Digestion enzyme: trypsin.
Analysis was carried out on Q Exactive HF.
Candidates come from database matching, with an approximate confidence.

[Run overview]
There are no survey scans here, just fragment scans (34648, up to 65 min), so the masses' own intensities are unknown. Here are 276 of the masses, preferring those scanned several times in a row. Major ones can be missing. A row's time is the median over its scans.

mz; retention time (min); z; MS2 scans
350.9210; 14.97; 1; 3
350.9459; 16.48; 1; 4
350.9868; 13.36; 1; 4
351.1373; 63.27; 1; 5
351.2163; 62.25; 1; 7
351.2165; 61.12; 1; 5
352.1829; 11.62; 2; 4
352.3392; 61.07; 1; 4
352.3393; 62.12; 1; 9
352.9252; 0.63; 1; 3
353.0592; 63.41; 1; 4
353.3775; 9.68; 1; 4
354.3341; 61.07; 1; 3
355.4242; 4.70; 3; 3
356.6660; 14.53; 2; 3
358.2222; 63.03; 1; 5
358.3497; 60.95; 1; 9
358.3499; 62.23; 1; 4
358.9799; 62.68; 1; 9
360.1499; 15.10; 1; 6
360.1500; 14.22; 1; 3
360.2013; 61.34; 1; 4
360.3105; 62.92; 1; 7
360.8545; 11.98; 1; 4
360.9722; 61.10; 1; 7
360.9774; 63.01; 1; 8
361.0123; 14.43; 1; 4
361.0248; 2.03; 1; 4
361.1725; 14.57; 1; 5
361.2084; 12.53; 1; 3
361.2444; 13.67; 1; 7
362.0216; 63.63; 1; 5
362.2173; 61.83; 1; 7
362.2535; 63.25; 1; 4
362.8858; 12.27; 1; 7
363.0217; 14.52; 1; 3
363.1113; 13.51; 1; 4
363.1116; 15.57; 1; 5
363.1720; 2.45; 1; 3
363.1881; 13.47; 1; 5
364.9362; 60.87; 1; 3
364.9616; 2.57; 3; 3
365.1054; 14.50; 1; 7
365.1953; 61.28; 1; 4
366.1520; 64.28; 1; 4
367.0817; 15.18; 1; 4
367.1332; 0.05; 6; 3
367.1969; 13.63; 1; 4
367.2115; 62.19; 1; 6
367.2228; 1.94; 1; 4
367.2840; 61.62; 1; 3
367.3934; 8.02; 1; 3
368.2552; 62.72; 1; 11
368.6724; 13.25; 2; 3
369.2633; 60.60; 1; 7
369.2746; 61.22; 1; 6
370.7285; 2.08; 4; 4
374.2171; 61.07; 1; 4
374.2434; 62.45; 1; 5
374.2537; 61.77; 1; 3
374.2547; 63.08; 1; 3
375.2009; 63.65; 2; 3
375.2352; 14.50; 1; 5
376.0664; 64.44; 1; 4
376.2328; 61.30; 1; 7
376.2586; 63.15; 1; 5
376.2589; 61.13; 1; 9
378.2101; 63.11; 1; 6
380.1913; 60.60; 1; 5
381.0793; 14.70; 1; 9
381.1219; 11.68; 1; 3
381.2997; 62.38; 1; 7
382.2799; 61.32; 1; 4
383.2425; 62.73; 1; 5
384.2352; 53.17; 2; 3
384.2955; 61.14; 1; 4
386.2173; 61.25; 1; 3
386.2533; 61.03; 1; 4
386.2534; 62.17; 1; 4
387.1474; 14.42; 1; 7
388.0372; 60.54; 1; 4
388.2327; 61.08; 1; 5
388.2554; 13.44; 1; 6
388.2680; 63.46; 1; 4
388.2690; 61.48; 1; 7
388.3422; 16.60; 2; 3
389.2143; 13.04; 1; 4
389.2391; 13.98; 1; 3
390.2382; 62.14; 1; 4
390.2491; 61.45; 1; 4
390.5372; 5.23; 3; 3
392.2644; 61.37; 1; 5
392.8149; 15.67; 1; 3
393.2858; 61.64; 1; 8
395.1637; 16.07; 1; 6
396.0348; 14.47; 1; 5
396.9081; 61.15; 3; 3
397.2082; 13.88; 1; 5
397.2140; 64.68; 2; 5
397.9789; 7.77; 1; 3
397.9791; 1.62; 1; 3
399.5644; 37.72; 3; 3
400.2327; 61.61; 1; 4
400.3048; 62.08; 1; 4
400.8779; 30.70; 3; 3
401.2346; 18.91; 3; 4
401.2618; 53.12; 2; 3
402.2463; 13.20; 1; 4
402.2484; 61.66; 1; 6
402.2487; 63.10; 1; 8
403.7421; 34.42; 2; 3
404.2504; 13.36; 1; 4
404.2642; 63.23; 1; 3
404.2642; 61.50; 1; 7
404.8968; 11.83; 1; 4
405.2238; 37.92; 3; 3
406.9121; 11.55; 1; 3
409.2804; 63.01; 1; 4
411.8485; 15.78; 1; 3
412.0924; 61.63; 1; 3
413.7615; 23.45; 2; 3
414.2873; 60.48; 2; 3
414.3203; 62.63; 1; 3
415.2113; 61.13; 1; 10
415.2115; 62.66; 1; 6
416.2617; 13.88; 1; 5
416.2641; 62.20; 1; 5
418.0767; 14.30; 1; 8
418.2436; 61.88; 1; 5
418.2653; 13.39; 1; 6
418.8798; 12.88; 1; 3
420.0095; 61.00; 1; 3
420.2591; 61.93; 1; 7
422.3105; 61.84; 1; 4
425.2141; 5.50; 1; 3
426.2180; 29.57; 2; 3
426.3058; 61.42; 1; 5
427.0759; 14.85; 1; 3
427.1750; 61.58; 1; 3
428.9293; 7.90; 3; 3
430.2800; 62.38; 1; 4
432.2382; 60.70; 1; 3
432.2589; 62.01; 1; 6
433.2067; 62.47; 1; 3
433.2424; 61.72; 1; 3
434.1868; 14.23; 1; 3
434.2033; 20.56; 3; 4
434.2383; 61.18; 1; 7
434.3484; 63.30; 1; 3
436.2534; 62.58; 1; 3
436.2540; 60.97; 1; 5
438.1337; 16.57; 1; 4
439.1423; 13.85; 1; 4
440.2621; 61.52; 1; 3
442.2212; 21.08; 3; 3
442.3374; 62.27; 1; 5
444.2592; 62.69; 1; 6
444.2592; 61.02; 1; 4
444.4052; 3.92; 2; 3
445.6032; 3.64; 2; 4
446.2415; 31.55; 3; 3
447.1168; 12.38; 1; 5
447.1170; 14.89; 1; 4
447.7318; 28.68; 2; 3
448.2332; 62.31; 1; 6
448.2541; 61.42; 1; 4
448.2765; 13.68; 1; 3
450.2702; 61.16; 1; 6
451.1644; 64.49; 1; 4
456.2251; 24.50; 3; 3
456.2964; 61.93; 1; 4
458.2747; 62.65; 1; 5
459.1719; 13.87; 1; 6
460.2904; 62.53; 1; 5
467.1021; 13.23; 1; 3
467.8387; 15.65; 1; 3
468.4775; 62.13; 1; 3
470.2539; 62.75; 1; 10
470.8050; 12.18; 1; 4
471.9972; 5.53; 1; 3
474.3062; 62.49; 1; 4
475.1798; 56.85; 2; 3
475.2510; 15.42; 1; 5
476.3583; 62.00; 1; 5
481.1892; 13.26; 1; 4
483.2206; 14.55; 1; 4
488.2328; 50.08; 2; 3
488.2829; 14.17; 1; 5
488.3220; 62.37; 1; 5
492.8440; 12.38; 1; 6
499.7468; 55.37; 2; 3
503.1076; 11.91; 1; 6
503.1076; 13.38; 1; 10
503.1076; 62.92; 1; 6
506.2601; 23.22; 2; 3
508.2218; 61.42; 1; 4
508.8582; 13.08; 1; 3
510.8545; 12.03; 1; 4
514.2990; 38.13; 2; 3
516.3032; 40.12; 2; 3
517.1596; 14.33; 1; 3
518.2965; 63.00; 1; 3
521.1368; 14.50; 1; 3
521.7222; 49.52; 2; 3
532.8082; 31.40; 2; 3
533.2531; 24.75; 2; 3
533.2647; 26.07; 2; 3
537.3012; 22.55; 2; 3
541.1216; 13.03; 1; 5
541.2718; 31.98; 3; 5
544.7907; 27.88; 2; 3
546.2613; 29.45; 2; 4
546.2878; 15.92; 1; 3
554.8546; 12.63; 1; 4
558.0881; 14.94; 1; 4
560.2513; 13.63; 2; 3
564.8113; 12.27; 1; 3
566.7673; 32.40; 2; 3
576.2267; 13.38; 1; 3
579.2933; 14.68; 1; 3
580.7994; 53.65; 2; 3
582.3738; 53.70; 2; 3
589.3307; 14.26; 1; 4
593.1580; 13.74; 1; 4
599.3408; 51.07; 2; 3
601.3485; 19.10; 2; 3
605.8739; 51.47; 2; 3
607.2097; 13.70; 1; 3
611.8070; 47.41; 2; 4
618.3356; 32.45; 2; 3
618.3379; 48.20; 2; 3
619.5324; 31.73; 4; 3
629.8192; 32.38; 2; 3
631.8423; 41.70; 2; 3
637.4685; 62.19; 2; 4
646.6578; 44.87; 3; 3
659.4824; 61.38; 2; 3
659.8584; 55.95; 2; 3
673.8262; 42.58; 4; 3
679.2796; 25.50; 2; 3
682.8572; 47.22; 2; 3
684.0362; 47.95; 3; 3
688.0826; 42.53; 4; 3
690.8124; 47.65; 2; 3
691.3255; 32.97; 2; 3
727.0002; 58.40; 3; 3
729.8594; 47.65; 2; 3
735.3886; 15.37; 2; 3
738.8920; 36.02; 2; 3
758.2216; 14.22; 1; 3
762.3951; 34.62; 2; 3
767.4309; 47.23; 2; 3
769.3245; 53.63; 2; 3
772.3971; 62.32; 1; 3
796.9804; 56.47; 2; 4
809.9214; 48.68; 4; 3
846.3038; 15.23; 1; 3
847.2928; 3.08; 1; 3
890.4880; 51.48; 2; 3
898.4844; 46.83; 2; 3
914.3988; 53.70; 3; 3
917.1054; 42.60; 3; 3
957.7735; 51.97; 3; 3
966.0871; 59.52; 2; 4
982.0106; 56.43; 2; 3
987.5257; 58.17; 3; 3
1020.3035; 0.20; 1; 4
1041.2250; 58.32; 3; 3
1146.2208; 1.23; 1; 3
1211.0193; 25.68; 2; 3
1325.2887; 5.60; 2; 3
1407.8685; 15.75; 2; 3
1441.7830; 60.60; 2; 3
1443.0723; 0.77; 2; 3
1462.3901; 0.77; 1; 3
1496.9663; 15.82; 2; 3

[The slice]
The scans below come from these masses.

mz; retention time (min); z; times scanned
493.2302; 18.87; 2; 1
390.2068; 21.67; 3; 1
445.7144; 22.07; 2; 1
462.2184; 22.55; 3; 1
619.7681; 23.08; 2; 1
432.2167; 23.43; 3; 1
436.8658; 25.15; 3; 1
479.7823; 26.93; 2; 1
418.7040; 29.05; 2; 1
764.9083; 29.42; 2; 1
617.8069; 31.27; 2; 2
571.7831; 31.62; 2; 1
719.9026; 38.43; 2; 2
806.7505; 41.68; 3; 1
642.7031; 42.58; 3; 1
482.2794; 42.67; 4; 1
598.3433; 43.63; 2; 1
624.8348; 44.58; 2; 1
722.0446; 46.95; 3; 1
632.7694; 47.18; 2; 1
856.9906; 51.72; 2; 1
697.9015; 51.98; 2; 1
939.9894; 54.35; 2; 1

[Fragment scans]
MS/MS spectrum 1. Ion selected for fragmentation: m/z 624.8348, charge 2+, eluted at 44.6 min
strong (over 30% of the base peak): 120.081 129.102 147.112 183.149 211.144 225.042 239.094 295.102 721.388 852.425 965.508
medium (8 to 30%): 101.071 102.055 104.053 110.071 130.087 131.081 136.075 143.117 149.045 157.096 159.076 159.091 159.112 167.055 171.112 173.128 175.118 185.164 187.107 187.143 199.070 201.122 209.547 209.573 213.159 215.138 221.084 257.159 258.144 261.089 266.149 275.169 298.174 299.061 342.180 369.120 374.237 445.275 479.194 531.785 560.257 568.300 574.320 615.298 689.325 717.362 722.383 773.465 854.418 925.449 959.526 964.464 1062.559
Top hit: VSPLMFEAVQK (very high)
Peak identities:
101.071 → Imm-Q
102.055 → Imm-E
104.053 → Imm-M
120.081 → Imm-F
129.102 → y1-H2O
130.087 → y1-NH3
147.112 → y1
159.112 → a2
187.107 → b2
257.159 → y2-H2O
258.144 → y2-NH3
266.149 → b3-H2O
275.169 → y2
298.174 → int. SPL
342.180 → int. PLM
374.237 → y3
445.275 → y4
479.194 → int. MFEA
531.785 → y9²⁺
574.320 → y5
689.325 → int. PLMFEA
721.388 → y6
852.425 → y7
965.508 → y8
1062.559 → y9

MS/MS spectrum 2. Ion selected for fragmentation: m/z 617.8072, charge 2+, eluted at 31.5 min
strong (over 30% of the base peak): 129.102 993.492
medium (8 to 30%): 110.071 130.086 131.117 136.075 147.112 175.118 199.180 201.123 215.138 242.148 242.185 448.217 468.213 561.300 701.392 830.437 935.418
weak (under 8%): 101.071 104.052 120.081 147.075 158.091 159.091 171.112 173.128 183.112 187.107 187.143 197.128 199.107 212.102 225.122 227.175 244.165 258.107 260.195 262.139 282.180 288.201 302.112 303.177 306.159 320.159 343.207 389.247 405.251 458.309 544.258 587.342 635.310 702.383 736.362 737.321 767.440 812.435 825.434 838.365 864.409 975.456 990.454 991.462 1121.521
Top hit: LQEQTMDTLR (high)
Peak identities:
101.071 → Imm-Q
104.052 → Imm-M
158.091 → y1-NH3
175.118 → y1
225.122 → b2-NH3
242.148 → b2
288.201 → y2
389.247 → y3
635.310 → y5
736.362 → y6
864.409 → y7
975.456 → y8-H2O
1121.521 → y9

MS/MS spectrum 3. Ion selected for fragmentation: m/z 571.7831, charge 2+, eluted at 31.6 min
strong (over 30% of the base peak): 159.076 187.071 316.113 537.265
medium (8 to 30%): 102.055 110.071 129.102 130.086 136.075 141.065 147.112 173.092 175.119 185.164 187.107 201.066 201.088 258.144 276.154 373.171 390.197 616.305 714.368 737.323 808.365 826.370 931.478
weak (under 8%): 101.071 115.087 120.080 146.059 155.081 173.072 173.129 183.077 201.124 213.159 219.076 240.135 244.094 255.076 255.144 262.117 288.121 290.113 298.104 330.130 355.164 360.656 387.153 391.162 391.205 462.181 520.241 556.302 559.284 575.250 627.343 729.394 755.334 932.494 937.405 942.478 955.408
Top hit: AEDLSAHLMR (very high)
Peak identities:
102.055 → Imm-E
110.071 → Imm-H
173.092 → a2
175.119 → y1
183.077 → b2-H2O
201.088 → b2
288.121 → a3
298.104 → b3-H2O
316.113 → b3
556.302 → y4
627.343 → y5
714.368 → y6
942.478 → y8

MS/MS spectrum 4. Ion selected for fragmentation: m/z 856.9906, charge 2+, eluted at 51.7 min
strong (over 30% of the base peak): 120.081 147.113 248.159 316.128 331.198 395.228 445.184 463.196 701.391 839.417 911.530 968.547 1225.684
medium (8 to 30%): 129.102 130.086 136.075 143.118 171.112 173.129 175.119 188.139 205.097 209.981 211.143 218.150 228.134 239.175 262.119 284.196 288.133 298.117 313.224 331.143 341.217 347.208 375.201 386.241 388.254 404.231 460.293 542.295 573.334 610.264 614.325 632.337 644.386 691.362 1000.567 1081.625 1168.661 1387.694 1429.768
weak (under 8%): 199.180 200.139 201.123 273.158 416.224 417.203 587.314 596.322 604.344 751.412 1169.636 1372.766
Top hit: GIIGFGSLGPIGAGQAVAK (very high)
Peak identities:
120.081 → Imm-F
129.102 → y1-H2O
130.086 → y1-NH3
143.118 → a2
147.113 → y1
171.112 → b2
200.139 → y2-H2O
201.123 → y2-NH3
205.097 → int. GF
211.143 → int. PI
218.150 → y2
262.119 → int. GFG
284.196 → b3
313.224 → a4
341.217 → b4
375.201 → int. IGFG
388.254 → y4
573.334 → y6
604.344 → y14-H2O²⁺
614.325 → b7-H2O
632.337 → b7
701.391 → y8
911.530 → y10
968.547 → y11
1081.625 → y12
1168.661 → y13
1225.684 → y14
1372.766 → y15
1429.768 → y16

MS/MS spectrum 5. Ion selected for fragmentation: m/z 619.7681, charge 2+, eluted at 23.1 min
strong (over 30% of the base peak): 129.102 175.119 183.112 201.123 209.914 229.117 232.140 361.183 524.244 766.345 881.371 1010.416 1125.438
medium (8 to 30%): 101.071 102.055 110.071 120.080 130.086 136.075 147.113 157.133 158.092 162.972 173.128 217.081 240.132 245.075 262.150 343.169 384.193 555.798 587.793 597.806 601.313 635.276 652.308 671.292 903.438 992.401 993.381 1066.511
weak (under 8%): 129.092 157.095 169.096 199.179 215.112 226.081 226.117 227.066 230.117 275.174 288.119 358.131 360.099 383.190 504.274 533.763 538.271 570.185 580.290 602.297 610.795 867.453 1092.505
Top hit: LDEDNQYEGR (very high)
Peak identities:
101.071 → Imm-Q
102.055 → Imm-E
136.075 → Imm-Y
158.092 → y1-NH3
175.119 → y1
201.123 → a2
215.112 → y2-NH3
217.081 → int. DE-CO
227.066 → int. DE-H2O
229.117 → b2
232.140 → y2
245.075 → int. DE
343.169 → y3-H2O
361.183 → y3
524.244 → y4
635.276 → y5-NH3
652.308 → y5
766.345 → y6
881.371 → y7
992.401 → y8-H2O
993.381 → y8-NH3
1010.416 → y8
1125.438 → y9

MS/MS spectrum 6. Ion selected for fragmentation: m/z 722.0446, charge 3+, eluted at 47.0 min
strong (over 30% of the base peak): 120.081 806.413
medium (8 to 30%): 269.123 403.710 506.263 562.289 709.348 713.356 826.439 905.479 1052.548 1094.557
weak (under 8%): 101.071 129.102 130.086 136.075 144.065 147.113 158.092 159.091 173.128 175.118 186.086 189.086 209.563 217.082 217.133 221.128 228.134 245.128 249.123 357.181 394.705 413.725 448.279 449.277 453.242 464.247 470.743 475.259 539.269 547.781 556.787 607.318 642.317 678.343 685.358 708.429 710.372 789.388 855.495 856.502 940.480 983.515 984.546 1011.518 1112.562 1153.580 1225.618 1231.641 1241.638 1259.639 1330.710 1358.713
Top hit: ERDLQALNATFVPFSAQTR (very high)
Peak identities:
101.071 → Imm-Q
120.081 → Imm-F
158.092 → y1-NH3
175.118 → y1
186.086 → int. NA
217.133 → int. PF-CO
228.134 → int. LN
245.128 → int. PF
249.123 → b4-NH3²⁺
269.123 → b2-NH3
357.181 → b6²⁺
394.705 → y7-H2O²⁺
403.710 → y7²⁺
413.725 → b7²⁺
453.242 → y8²⁺
470.743 → b8²⁺
475.259 → y4
506.263 → b9²⁺
547.781 → b10-H2O²⁺
556.787 → b10²⁺
562.289 → y5
642.317 → b5
685.358 → a6
713.356 → b6
789.388 → y7-NH3
806.413 → y7
826.439 → b7
905.479 → y8
940.480 → b8
1011.518 → b9
1052.548 → y9
1094.557 → b10-H2O
1112.562 → b10
1231.641 → a11
1259.639 → b11
1330.710 → a12
1358.713 → b12

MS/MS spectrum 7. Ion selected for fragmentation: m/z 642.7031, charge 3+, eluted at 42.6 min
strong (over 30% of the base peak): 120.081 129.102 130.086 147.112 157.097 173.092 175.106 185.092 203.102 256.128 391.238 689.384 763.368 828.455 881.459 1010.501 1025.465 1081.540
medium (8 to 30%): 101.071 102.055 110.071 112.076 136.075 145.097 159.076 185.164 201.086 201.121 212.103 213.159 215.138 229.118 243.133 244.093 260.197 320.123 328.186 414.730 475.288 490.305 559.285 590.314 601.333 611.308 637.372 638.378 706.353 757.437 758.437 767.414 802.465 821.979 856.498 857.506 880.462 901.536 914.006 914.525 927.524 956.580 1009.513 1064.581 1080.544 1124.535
Top hit: VGQTLLLHHVPNILSER (high)
Peak identities:
101.071 → Imm-Q
102.055 → Imm-E
110.071 → Imm-H
129.102 → a2
157.097 → b2
414.730 → y7²⁺
828.455 → y7
914.006 → y16²⁺
927.524 → y8
1064.581 → y9
Probably mixed in: TTAENEFVMLK, 2+, precursor 641.82. Ions: y1 147.112, b2 203.102, y2 260.197, y3 391.238, y4 490.305, y5 637.372, y7 880.462, y9 1080.544

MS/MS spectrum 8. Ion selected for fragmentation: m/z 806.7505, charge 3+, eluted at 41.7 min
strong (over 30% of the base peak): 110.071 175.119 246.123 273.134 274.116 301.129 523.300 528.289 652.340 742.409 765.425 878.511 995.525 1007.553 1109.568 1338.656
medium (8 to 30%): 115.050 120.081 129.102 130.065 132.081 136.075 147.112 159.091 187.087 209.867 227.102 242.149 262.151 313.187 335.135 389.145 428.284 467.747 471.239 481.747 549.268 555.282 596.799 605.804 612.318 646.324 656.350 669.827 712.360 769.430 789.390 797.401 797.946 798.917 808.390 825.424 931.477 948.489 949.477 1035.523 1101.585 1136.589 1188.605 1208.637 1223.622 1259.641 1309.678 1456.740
Top hit: H(ox)FGLSPLGHFTVNPEIQPGAQR (moderate)
Peak identities:
110.071 → Imm-H
120.081 → Imm-F
175.119 → y1
227.102 → int. PE
242.149 → int. IQ
273.134 → a2
301.129 → b2
471.239 → b4
481.747 → b9²⁺
528.289 → y5
555.282 → b10²⁺
596.799 → b11-H2O²⁺
605.804 → b11²⁺
646.324 → b12-H2O²⁺
656.350 → y6
712.360 → b13²⁺
769.430 → y7
797.401 → y14²⁺
825.424 → b8
995.525 → y9
1109.568 → b10
1208.637 → y11
1309.678 → b12
1456.740 → y13

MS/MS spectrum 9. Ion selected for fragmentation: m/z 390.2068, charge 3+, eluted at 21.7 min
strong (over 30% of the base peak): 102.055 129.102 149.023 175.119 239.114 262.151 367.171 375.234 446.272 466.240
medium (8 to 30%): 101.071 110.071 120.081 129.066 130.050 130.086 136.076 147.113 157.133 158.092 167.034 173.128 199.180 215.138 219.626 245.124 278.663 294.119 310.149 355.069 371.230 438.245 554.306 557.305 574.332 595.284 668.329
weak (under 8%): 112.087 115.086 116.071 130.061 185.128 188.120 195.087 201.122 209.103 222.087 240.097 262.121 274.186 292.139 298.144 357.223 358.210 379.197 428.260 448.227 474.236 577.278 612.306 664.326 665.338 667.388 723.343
Top hit: THAGVEQAISR (very high)
Peak identities:
101.071 → Imm-Q
102.055 → Imm-E
110.071 → Imm-H
112.087 → Imm-R-NH3
129.066 → int. AG
157.133 → int. AI-CO
158.092 → y1-NH3
173.128 → int. IS-CO
175.119 → y1
185.128 → int. AI
188.120 → y3²⁺
201.122 → int. IS
209.103 → int. HA
239.114 → b2
245.124 → y2-NH3
262.151 → y2
278.663 → y5-H2O²⁺
292.139 → b3-H2O
298.144 → b6²⁺
310.149 → b3
357.223 → y3-H2O
358.210 → y3-NH3
367.171 → b4
375.234 → y3
428.260 → y4-H2O
438.245 → a5
446.272 → y4
448.227 → b5-H2O
466.240 → b5
557.305 → y5-NH3
574.332 → y5
577.278 → b6-H2O
595.284 → b6
723.343 → b7

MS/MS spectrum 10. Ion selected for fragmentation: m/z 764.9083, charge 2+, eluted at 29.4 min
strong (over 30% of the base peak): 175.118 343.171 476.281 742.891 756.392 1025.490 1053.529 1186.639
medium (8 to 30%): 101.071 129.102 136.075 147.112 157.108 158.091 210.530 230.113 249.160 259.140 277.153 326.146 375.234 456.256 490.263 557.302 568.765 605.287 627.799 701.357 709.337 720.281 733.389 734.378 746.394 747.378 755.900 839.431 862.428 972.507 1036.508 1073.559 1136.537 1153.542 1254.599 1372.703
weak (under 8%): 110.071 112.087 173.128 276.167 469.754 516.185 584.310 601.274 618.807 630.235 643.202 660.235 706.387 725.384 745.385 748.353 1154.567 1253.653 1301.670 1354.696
Top hit: RAE(me)ITPANADTVTR (low) / RAEITPANAD(me)TVTR (very low)
Peak identities (first sequence):
112.087 → Imm-R-NH3
157.108 → y1-H2O
158.091 → y1-NH3
175.118 → y1
259.140 → y2-NH3
276.167 → y2
375.234 → y3
469.754 → b9²⁺
476.281 → y4
618.807 → b12-NH3²⁺
755.900 → precursor-H2O²⁺
756.392 → precursor-NH3²⁺
1036.508 → b10-NH3
1053.529 → b10
1154.567 → b11
1253.653 → b12
1301.670 → y12
1354.696 → b13
1372.703 → y13

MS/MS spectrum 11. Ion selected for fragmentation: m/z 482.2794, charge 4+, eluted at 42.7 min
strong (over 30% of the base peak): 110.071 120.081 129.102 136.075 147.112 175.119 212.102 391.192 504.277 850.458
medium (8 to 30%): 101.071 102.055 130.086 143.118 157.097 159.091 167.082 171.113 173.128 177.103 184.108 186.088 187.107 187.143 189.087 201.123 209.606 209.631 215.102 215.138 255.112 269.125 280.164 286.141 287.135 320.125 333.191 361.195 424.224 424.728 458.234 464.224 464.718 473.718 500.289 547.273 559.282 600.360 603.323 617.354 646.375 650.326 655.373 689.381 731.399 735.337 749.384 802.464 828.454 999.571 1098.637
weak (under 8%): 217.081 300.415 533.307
Top hit: VGQTLLLHHVPNILSER (very high)
Peak identities:
101.071 → Imm-Q
102.055 → Imm-E
110.071 → Imm-H
129.102 → a2
157.097 → b2
175.119 → y1
287.135 → y2-NH3
391.192 → y3
500.289 → b9²⁺
504.277 → y4
617.354 → y5
655.373 → b12²⁺
731.399 → y6
828.454 → y7
999.571 → b9
1098.637 → b10

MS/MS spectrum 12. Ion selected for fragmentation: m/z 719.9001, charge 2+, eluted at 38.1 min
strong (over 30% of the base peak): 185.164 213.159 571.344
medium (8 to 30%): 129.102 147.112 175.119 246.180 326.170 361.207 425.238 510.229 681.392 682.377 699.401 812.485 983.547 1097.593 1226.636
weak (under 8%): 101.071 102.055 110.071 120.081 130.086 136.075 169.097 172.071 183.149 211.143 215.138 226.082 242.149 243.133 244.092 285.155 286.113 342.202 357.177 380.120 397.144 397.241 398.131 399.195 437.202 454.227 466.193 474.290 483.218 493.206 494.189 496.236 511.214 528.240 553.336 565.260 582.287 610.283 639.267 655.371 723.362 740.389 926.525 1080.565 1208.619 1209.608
Top hit: no reliable match

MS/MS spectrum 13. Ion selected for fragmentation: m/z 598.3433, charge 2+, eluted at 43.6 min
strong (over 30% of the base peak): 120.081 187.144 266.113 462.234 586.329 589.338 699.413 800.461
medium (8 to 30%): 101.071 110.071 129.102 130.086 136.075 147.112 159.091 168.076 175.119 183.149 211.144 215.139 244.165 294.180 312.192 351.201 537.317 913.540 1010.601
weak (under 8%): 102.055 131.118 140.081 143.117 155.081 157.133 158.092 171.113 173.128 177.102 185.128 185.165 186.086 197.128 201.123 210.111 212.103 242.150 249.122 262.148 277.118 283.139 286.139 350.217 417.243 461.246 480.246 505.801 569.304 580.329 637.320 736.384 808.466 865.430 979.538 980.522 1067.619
Top hit: QGPLTLPNLSR (very high)
Peak identities:
101.071 → a1
155.081 → int. GP
158.092 → a2
168.076 → b2-H2O
173.128 → int. LS-CO
175.119 → y1
183.149 → int. PL-CO
186.086 → b2
187.144 → int. LT-CO
197.128 → int. LT-H2O
201.123 → int. LS
211.144 → int. PL
212.103 → int. PN
215.139 → int. LT
262.148 → y2
266.113 → b3-NH3
283.139 → b3
294.180 → int. PLT-H2O
312.192 → int. PLT
480.246 → b5-NH3
505.801 → y9²⁺
569.304 → y5-NH3
586.329 → y5
589.338 → precursor-H2O²⁺
699.413 → y6
800.461 → y7
913.540 → y8
1010.601 → y9
1067.619 → y10

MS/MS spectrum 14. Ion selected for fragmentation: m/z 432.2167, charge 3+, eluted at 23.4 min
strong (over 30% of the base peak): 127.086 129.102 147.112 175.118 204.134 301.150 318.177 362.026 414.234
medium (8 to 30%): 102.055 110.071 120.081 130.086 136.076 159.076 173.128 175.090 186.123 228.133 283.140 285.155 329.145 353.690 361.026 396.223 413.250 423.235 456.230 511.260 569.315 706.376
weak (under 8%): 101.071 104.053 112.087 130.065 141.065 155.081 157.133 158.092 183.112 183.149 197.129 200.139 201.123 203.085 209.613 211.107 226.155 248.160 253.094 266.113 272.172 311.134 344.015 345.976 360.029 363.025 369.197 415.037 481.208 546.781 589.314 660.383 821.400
Top hit: AMASIDHISHGR (very high)
Peak identities:
104.053 → Imm-M
110.071 → Imm-H
112.087 → Imm-R-NH3
158.092 → y1-NH3
175.090 → a2
175.118 → y1
203.085 → b2
353.690 → y6²⁺
369.197 → y3
456.230 → y4
511.260 → y9²⁺
546.781 → y10²⁺
569.315 → y5
706.376 → y6
821.400 → y7

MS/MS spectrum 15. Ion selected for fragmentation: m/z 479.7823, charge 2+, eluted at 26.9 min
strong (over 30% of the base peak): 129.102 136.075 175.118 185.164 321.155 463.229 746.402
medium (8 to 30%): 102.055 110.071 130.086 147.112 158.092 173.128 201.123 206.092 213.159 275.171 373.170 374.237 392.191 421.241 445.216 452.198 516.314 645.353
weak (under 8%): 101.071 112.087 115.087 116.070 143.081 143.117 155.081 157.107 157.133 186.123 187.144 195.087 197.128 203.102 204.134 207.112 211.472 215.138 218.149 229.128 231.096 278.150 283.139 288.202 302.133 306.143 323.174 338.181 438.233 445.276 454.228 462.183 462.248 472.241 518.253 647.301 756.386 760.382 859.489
Top hit: VLTEAAVAGK (very high)
Peak identities:
102.055 → Imm-E
129.102 → y1-H2O
130.086 → y1-NH3
147.112 → y1
185.164 → a2
186.123 → y2-H2O
204.134 → y2
213.159 → b2
275.171 → y3
302.133 → int. TEA
373.170 → int. TEAA
374.237 → y4
421.241 → y9-H2O²⁺
445.276 → y5
516.314 → y6
645.353 → y7
746.402 → y8
859.489 → y9

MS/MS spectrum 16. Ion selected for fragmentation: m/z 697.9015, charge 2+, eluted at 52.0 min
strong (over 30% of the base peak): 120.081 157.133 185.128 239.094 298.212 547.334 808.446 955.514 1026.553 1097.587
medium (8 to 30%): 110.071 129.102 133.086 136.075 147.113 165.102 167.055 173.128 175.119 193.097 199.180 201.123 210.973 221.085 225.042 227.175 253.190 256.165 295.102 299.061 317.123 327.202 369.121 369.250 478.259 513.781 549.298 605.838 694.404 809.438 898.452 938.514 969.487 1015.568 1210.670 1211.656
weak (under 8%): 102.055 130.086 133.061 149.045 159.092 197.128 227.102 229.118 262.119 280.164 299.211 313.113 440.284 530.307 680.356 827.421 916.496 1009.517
Top hit: ALLAAFNFPFRK (very high)
Peak identities:
120.081 → Imm-F
129.102 → y1-H2O
130.086 → y1-NH3
147.113 → y1
157.133 → a2
185.128 → b2
199.180 → int. LL-CO
227.175 → int. LL
256.165 → int. LAA
262.119 → int. FN
298.212 → b3
369.250 → b4
440.284 → b5
478.259 → y7²⁺
513.781 → y8²⁺
530.307 → y4-NH3
547.334 → y4
549.298 → y9²⁺
605.838 → y10²⁺
694.404 → y5
808.446 → y6
955.514 → y7
1009.517 → y8-NH3
1026.553 → y8
1097.587 → y9
1210.670 → y10

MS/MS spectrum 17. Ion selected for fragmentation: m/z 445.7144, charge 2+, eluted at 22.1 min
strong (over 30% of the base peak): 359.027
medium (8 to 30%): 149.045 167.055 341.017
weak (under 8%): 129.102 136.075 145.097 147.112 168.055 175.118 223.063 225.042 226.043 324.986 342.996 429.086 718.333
Top hit: TALDDEAR (high)
Peak identities:
145.097 → a2
175.118 → y1
718.333 → y6

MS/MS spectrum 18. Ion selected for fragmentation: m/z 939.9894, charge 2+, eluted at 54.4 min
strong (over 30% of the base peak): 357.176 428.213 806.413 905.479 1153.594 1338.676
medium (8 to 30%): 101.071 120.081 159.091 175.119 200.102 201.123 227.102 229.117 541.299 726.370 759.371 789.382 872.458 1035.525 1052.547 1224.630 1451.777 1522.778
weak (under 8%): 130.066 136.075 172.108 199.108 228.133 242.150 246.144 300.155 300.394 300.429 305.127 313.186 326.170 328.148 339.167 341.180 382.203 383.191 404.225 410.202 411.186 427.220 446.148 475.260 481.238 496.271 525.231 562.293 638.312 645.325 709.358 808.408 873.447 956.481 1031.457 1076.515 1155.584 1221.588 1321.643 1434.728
Against scan 6, this peptide measures about 285.15 Da lighter. Recurring here: scan 6's y1, y4, y5, y7, y8 and y9. Shifted by that mass: that scan's b5 to 357.176 (b3 here), b6 to 428.213 (b4 here), b7 to 541.299 (b5 here), b9 to 726.370 (b7 here).
Top hit: DLQALNATFVPFSAQTR (very high)
Peak identities:
101.071 → Imm-Q
120.081 → Imm-F
172.108 → int. QA-CO
175.119 → y1
200.102 → int. QA
201.123 → a2
228.133 → int. LN
229.117 → b2
242.150 → int. LQ
313.186 → int. LQA
339.167 → b3-H2O
357.176 → b3
404.225 → y3
410.202 → b4-H2O
411.186 → b4-NH3
428.213 → b4
475.260 → y4
541.299 → b5
562.293 → y5
638.312 → b6-NH3
709.358 → y6
726.370 → b7
789.382 → y7-NH3
806.413 → y7
905.479 → y8
956.481 → b9-H2O
1035.525 → y9-NH3
1052.547 → y9
1153.594 → y10
1224.630 → y11
1321.643 → y12-NH3
1338.676 → y12
1434.728 → y13-NH3
1522.778 → y14

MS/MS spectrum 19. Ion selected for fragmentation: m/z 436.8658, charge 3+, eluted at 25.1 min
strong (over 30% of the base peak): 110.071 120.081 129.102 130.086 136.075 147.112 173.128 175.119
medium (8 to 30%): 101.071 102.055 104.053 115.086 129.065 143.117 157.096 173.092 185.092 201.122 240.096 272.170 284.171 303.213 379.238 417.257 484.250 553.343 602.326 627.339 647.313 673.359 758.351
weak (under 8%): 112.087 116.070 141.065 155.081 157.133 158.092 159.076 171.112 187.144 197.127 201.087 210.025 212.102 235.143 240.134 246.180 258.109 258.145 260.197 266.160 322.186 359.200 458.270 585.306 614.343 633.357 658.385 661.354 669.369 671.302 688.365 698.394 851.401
Top hit: EQAEGFYAEHK (very high)
Peak identities:
101.071 → Imm-Q
102.055 → a1
110.071 → Imm-H
120.081 → Imm-F
129.102 → y1-H2O
130.086 → y1-NH3
136.075 → Imm-Y
147.112 → y1
240.096 → b2-H2O
258.109 → b2
266.160 → y2-H2O
284.171 → y2
484.250 → y4
647.313 → y5
851.401 → y7

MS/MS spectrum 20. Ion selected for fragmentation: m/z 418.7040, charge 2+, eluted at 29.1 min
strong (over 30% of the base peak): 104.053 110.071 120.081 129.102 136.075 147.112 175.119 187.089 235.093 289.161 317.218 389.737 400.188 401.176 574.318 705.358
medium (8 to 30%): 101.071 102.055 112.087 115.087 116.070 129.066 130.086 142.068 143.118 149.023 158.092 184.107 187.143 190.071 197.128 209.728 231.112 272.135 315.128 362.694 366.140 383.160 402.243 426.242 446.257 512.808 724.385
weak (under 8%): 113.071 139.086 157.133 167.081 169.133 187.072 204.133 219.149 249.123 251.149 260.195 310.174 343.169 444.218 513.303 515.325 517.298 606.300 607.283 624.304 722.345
Top hit: MMGAEGLK (very high)
Peak identities:
102.055 → Imm-E
104.053 → Imm-M
129.102 → y1-H2O
130.086 → y1-NH3
147.112 → y1
235.093 → a2
260.195 → y2
315.128 → int. GAEG
317.218 → y3
446.257 → y4
517.298 → y5
574.318 → y6
705.358 → y7

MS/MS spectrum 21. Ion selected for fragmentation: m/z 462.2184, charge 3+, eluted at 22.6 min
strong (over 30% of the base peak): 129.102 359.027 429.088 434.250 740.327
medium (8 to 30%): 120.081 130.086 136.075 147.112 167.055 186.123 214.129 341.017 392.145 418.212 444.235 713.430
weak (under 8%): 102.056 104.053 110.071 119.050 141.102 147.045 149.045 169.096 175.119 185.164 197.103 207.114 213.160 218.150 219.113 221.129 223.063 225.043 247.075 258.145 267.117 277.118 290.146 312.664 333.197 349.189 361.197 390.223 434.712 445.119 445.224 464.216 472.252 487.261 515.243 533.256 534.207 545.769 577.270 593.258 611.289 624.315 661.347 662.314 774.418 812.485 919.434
Top hit: YMDNSLKEQEK (high)
Peak identities:
102.056 → Imm-E
104.053 → Imm-M
129.102 → y1-H2O
130.086 → y1-NH3
136.075 → Imm-Y
147.112 → y1
258.145 → y2-H2O
267.117 → a2
515.243 → y4-H2O
533.256 → y4
545.769 → y9²⁺
611.289 → y10²⁺
661.347 → y5

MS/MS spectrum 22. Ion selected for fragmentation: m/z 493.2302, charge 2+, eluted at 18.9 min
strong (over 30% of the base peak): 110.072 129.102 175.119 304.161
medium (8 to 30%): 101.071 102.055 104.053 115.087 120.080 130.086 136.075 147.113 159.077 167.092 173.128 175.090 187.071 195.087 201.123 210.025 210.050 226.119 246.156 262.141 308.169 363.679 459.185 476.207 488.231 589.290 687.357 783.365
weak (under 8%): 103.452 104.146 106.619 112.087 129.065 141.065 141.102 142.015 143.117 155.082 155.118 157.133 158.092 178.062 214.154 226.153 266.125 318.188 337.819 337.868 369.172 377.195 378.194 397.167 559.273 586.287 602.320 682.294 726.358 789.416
Top hit: MAGHLGDER (very high)
Peak identities:
102.055 → Imm-E
104.053 → Imm-M
110.072 → Imm-H
112.087 → Imm-R-NH3
158.092 → y1-NH3
175.090 → a2
175.119 → y1
266.125 → int. AGH
304.161 → y2
308.169 → int. GHL
363.679 → y6²⁺
369.172 → a4
397.167 → b4
459.185 → y4-NH3
476.207 → y4
589.290 → y5
682.294 → b7
726.358 → y6
783.365 → y7

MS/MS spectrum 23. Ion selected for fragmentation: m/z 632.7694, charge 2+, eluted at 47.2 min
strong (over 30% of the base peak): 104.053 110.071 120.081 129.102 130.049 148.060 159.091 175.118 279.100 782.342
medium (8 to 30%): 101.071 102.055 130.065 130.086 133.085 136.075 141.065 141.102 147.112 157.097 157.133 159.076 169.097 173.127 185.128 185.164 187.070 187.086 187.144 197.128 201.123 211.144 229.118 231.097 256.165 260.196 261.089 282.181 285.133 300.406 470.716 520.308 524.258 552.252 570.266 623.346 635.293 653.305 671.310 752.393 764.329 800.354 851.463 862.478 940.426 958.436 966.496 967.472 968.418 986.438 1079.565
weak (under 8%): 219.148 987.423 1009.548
Top hit: EGVFHTEWME (very high)
Peak identities:
102.055 → a1
104.053 → Imm-M
110.071 → Imm-H
120.081 → Imm-F
129.102 → int. GV-CO
130.049 → y1-H2O
148.060 → y1
157.097 → int. GV
159.076 → a2
159.091 → Imm-W
187.070 → b2
231.097 → int. TE
261.089 → y2-H2O
279.100 → y2
285.133 → int. FH
552.252 → b5-H2O
570.266 → b5
653.305 → b6-H2O
671.310 → b6
782.342 → b7-H2O
800.354 → b7
958.436 → a8
968.418 → b8-H2O
986.438 → b8

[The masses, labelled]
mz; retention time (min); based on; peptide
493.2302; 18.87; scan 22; MAGHLGDER
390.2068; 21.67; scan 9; THAGVEQAISR
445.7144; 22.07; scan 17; TALDDEAR
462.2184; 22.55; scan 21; YMDNSLKEQEK
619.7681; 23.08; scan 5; LDEDNQYEGR
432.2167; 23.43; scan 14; AMASIDHISHGR
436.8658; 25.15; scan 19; EQAEGFYAEHK
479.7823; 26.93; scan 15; VLTEAAVAGK
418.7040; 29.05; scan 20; MMGAEGLK
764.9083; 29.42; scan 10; RAE(me)ITPANADTVTR (site uncertain)
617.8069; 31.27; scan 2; LQEQTMDTLR
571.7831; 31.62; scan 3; AEDLSAHLMR
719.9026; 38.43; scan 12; no label
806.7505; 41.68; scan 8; H(ox)FGLSPLGHFTVNPEIQPGAQR (uncertain)
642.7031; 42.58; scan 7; VGQTLLLHHVPNILSER
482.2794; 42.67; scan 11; VGQTLLLHHVPNILSER
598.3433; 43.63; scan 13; QGPLTLPNLSR
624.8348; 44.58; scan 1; VSPLMFEAVQK
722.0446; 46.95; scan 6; ERDLQALNATFVPFSAQTR
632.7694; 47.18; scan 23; EGVFHTEWME
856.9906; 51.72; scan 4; GIIGFGSLGPIGAGQAVAK
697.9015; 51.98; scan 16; ALLAAFNFPFRK
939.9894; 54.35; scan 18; DLQALNATFVPFSAQTR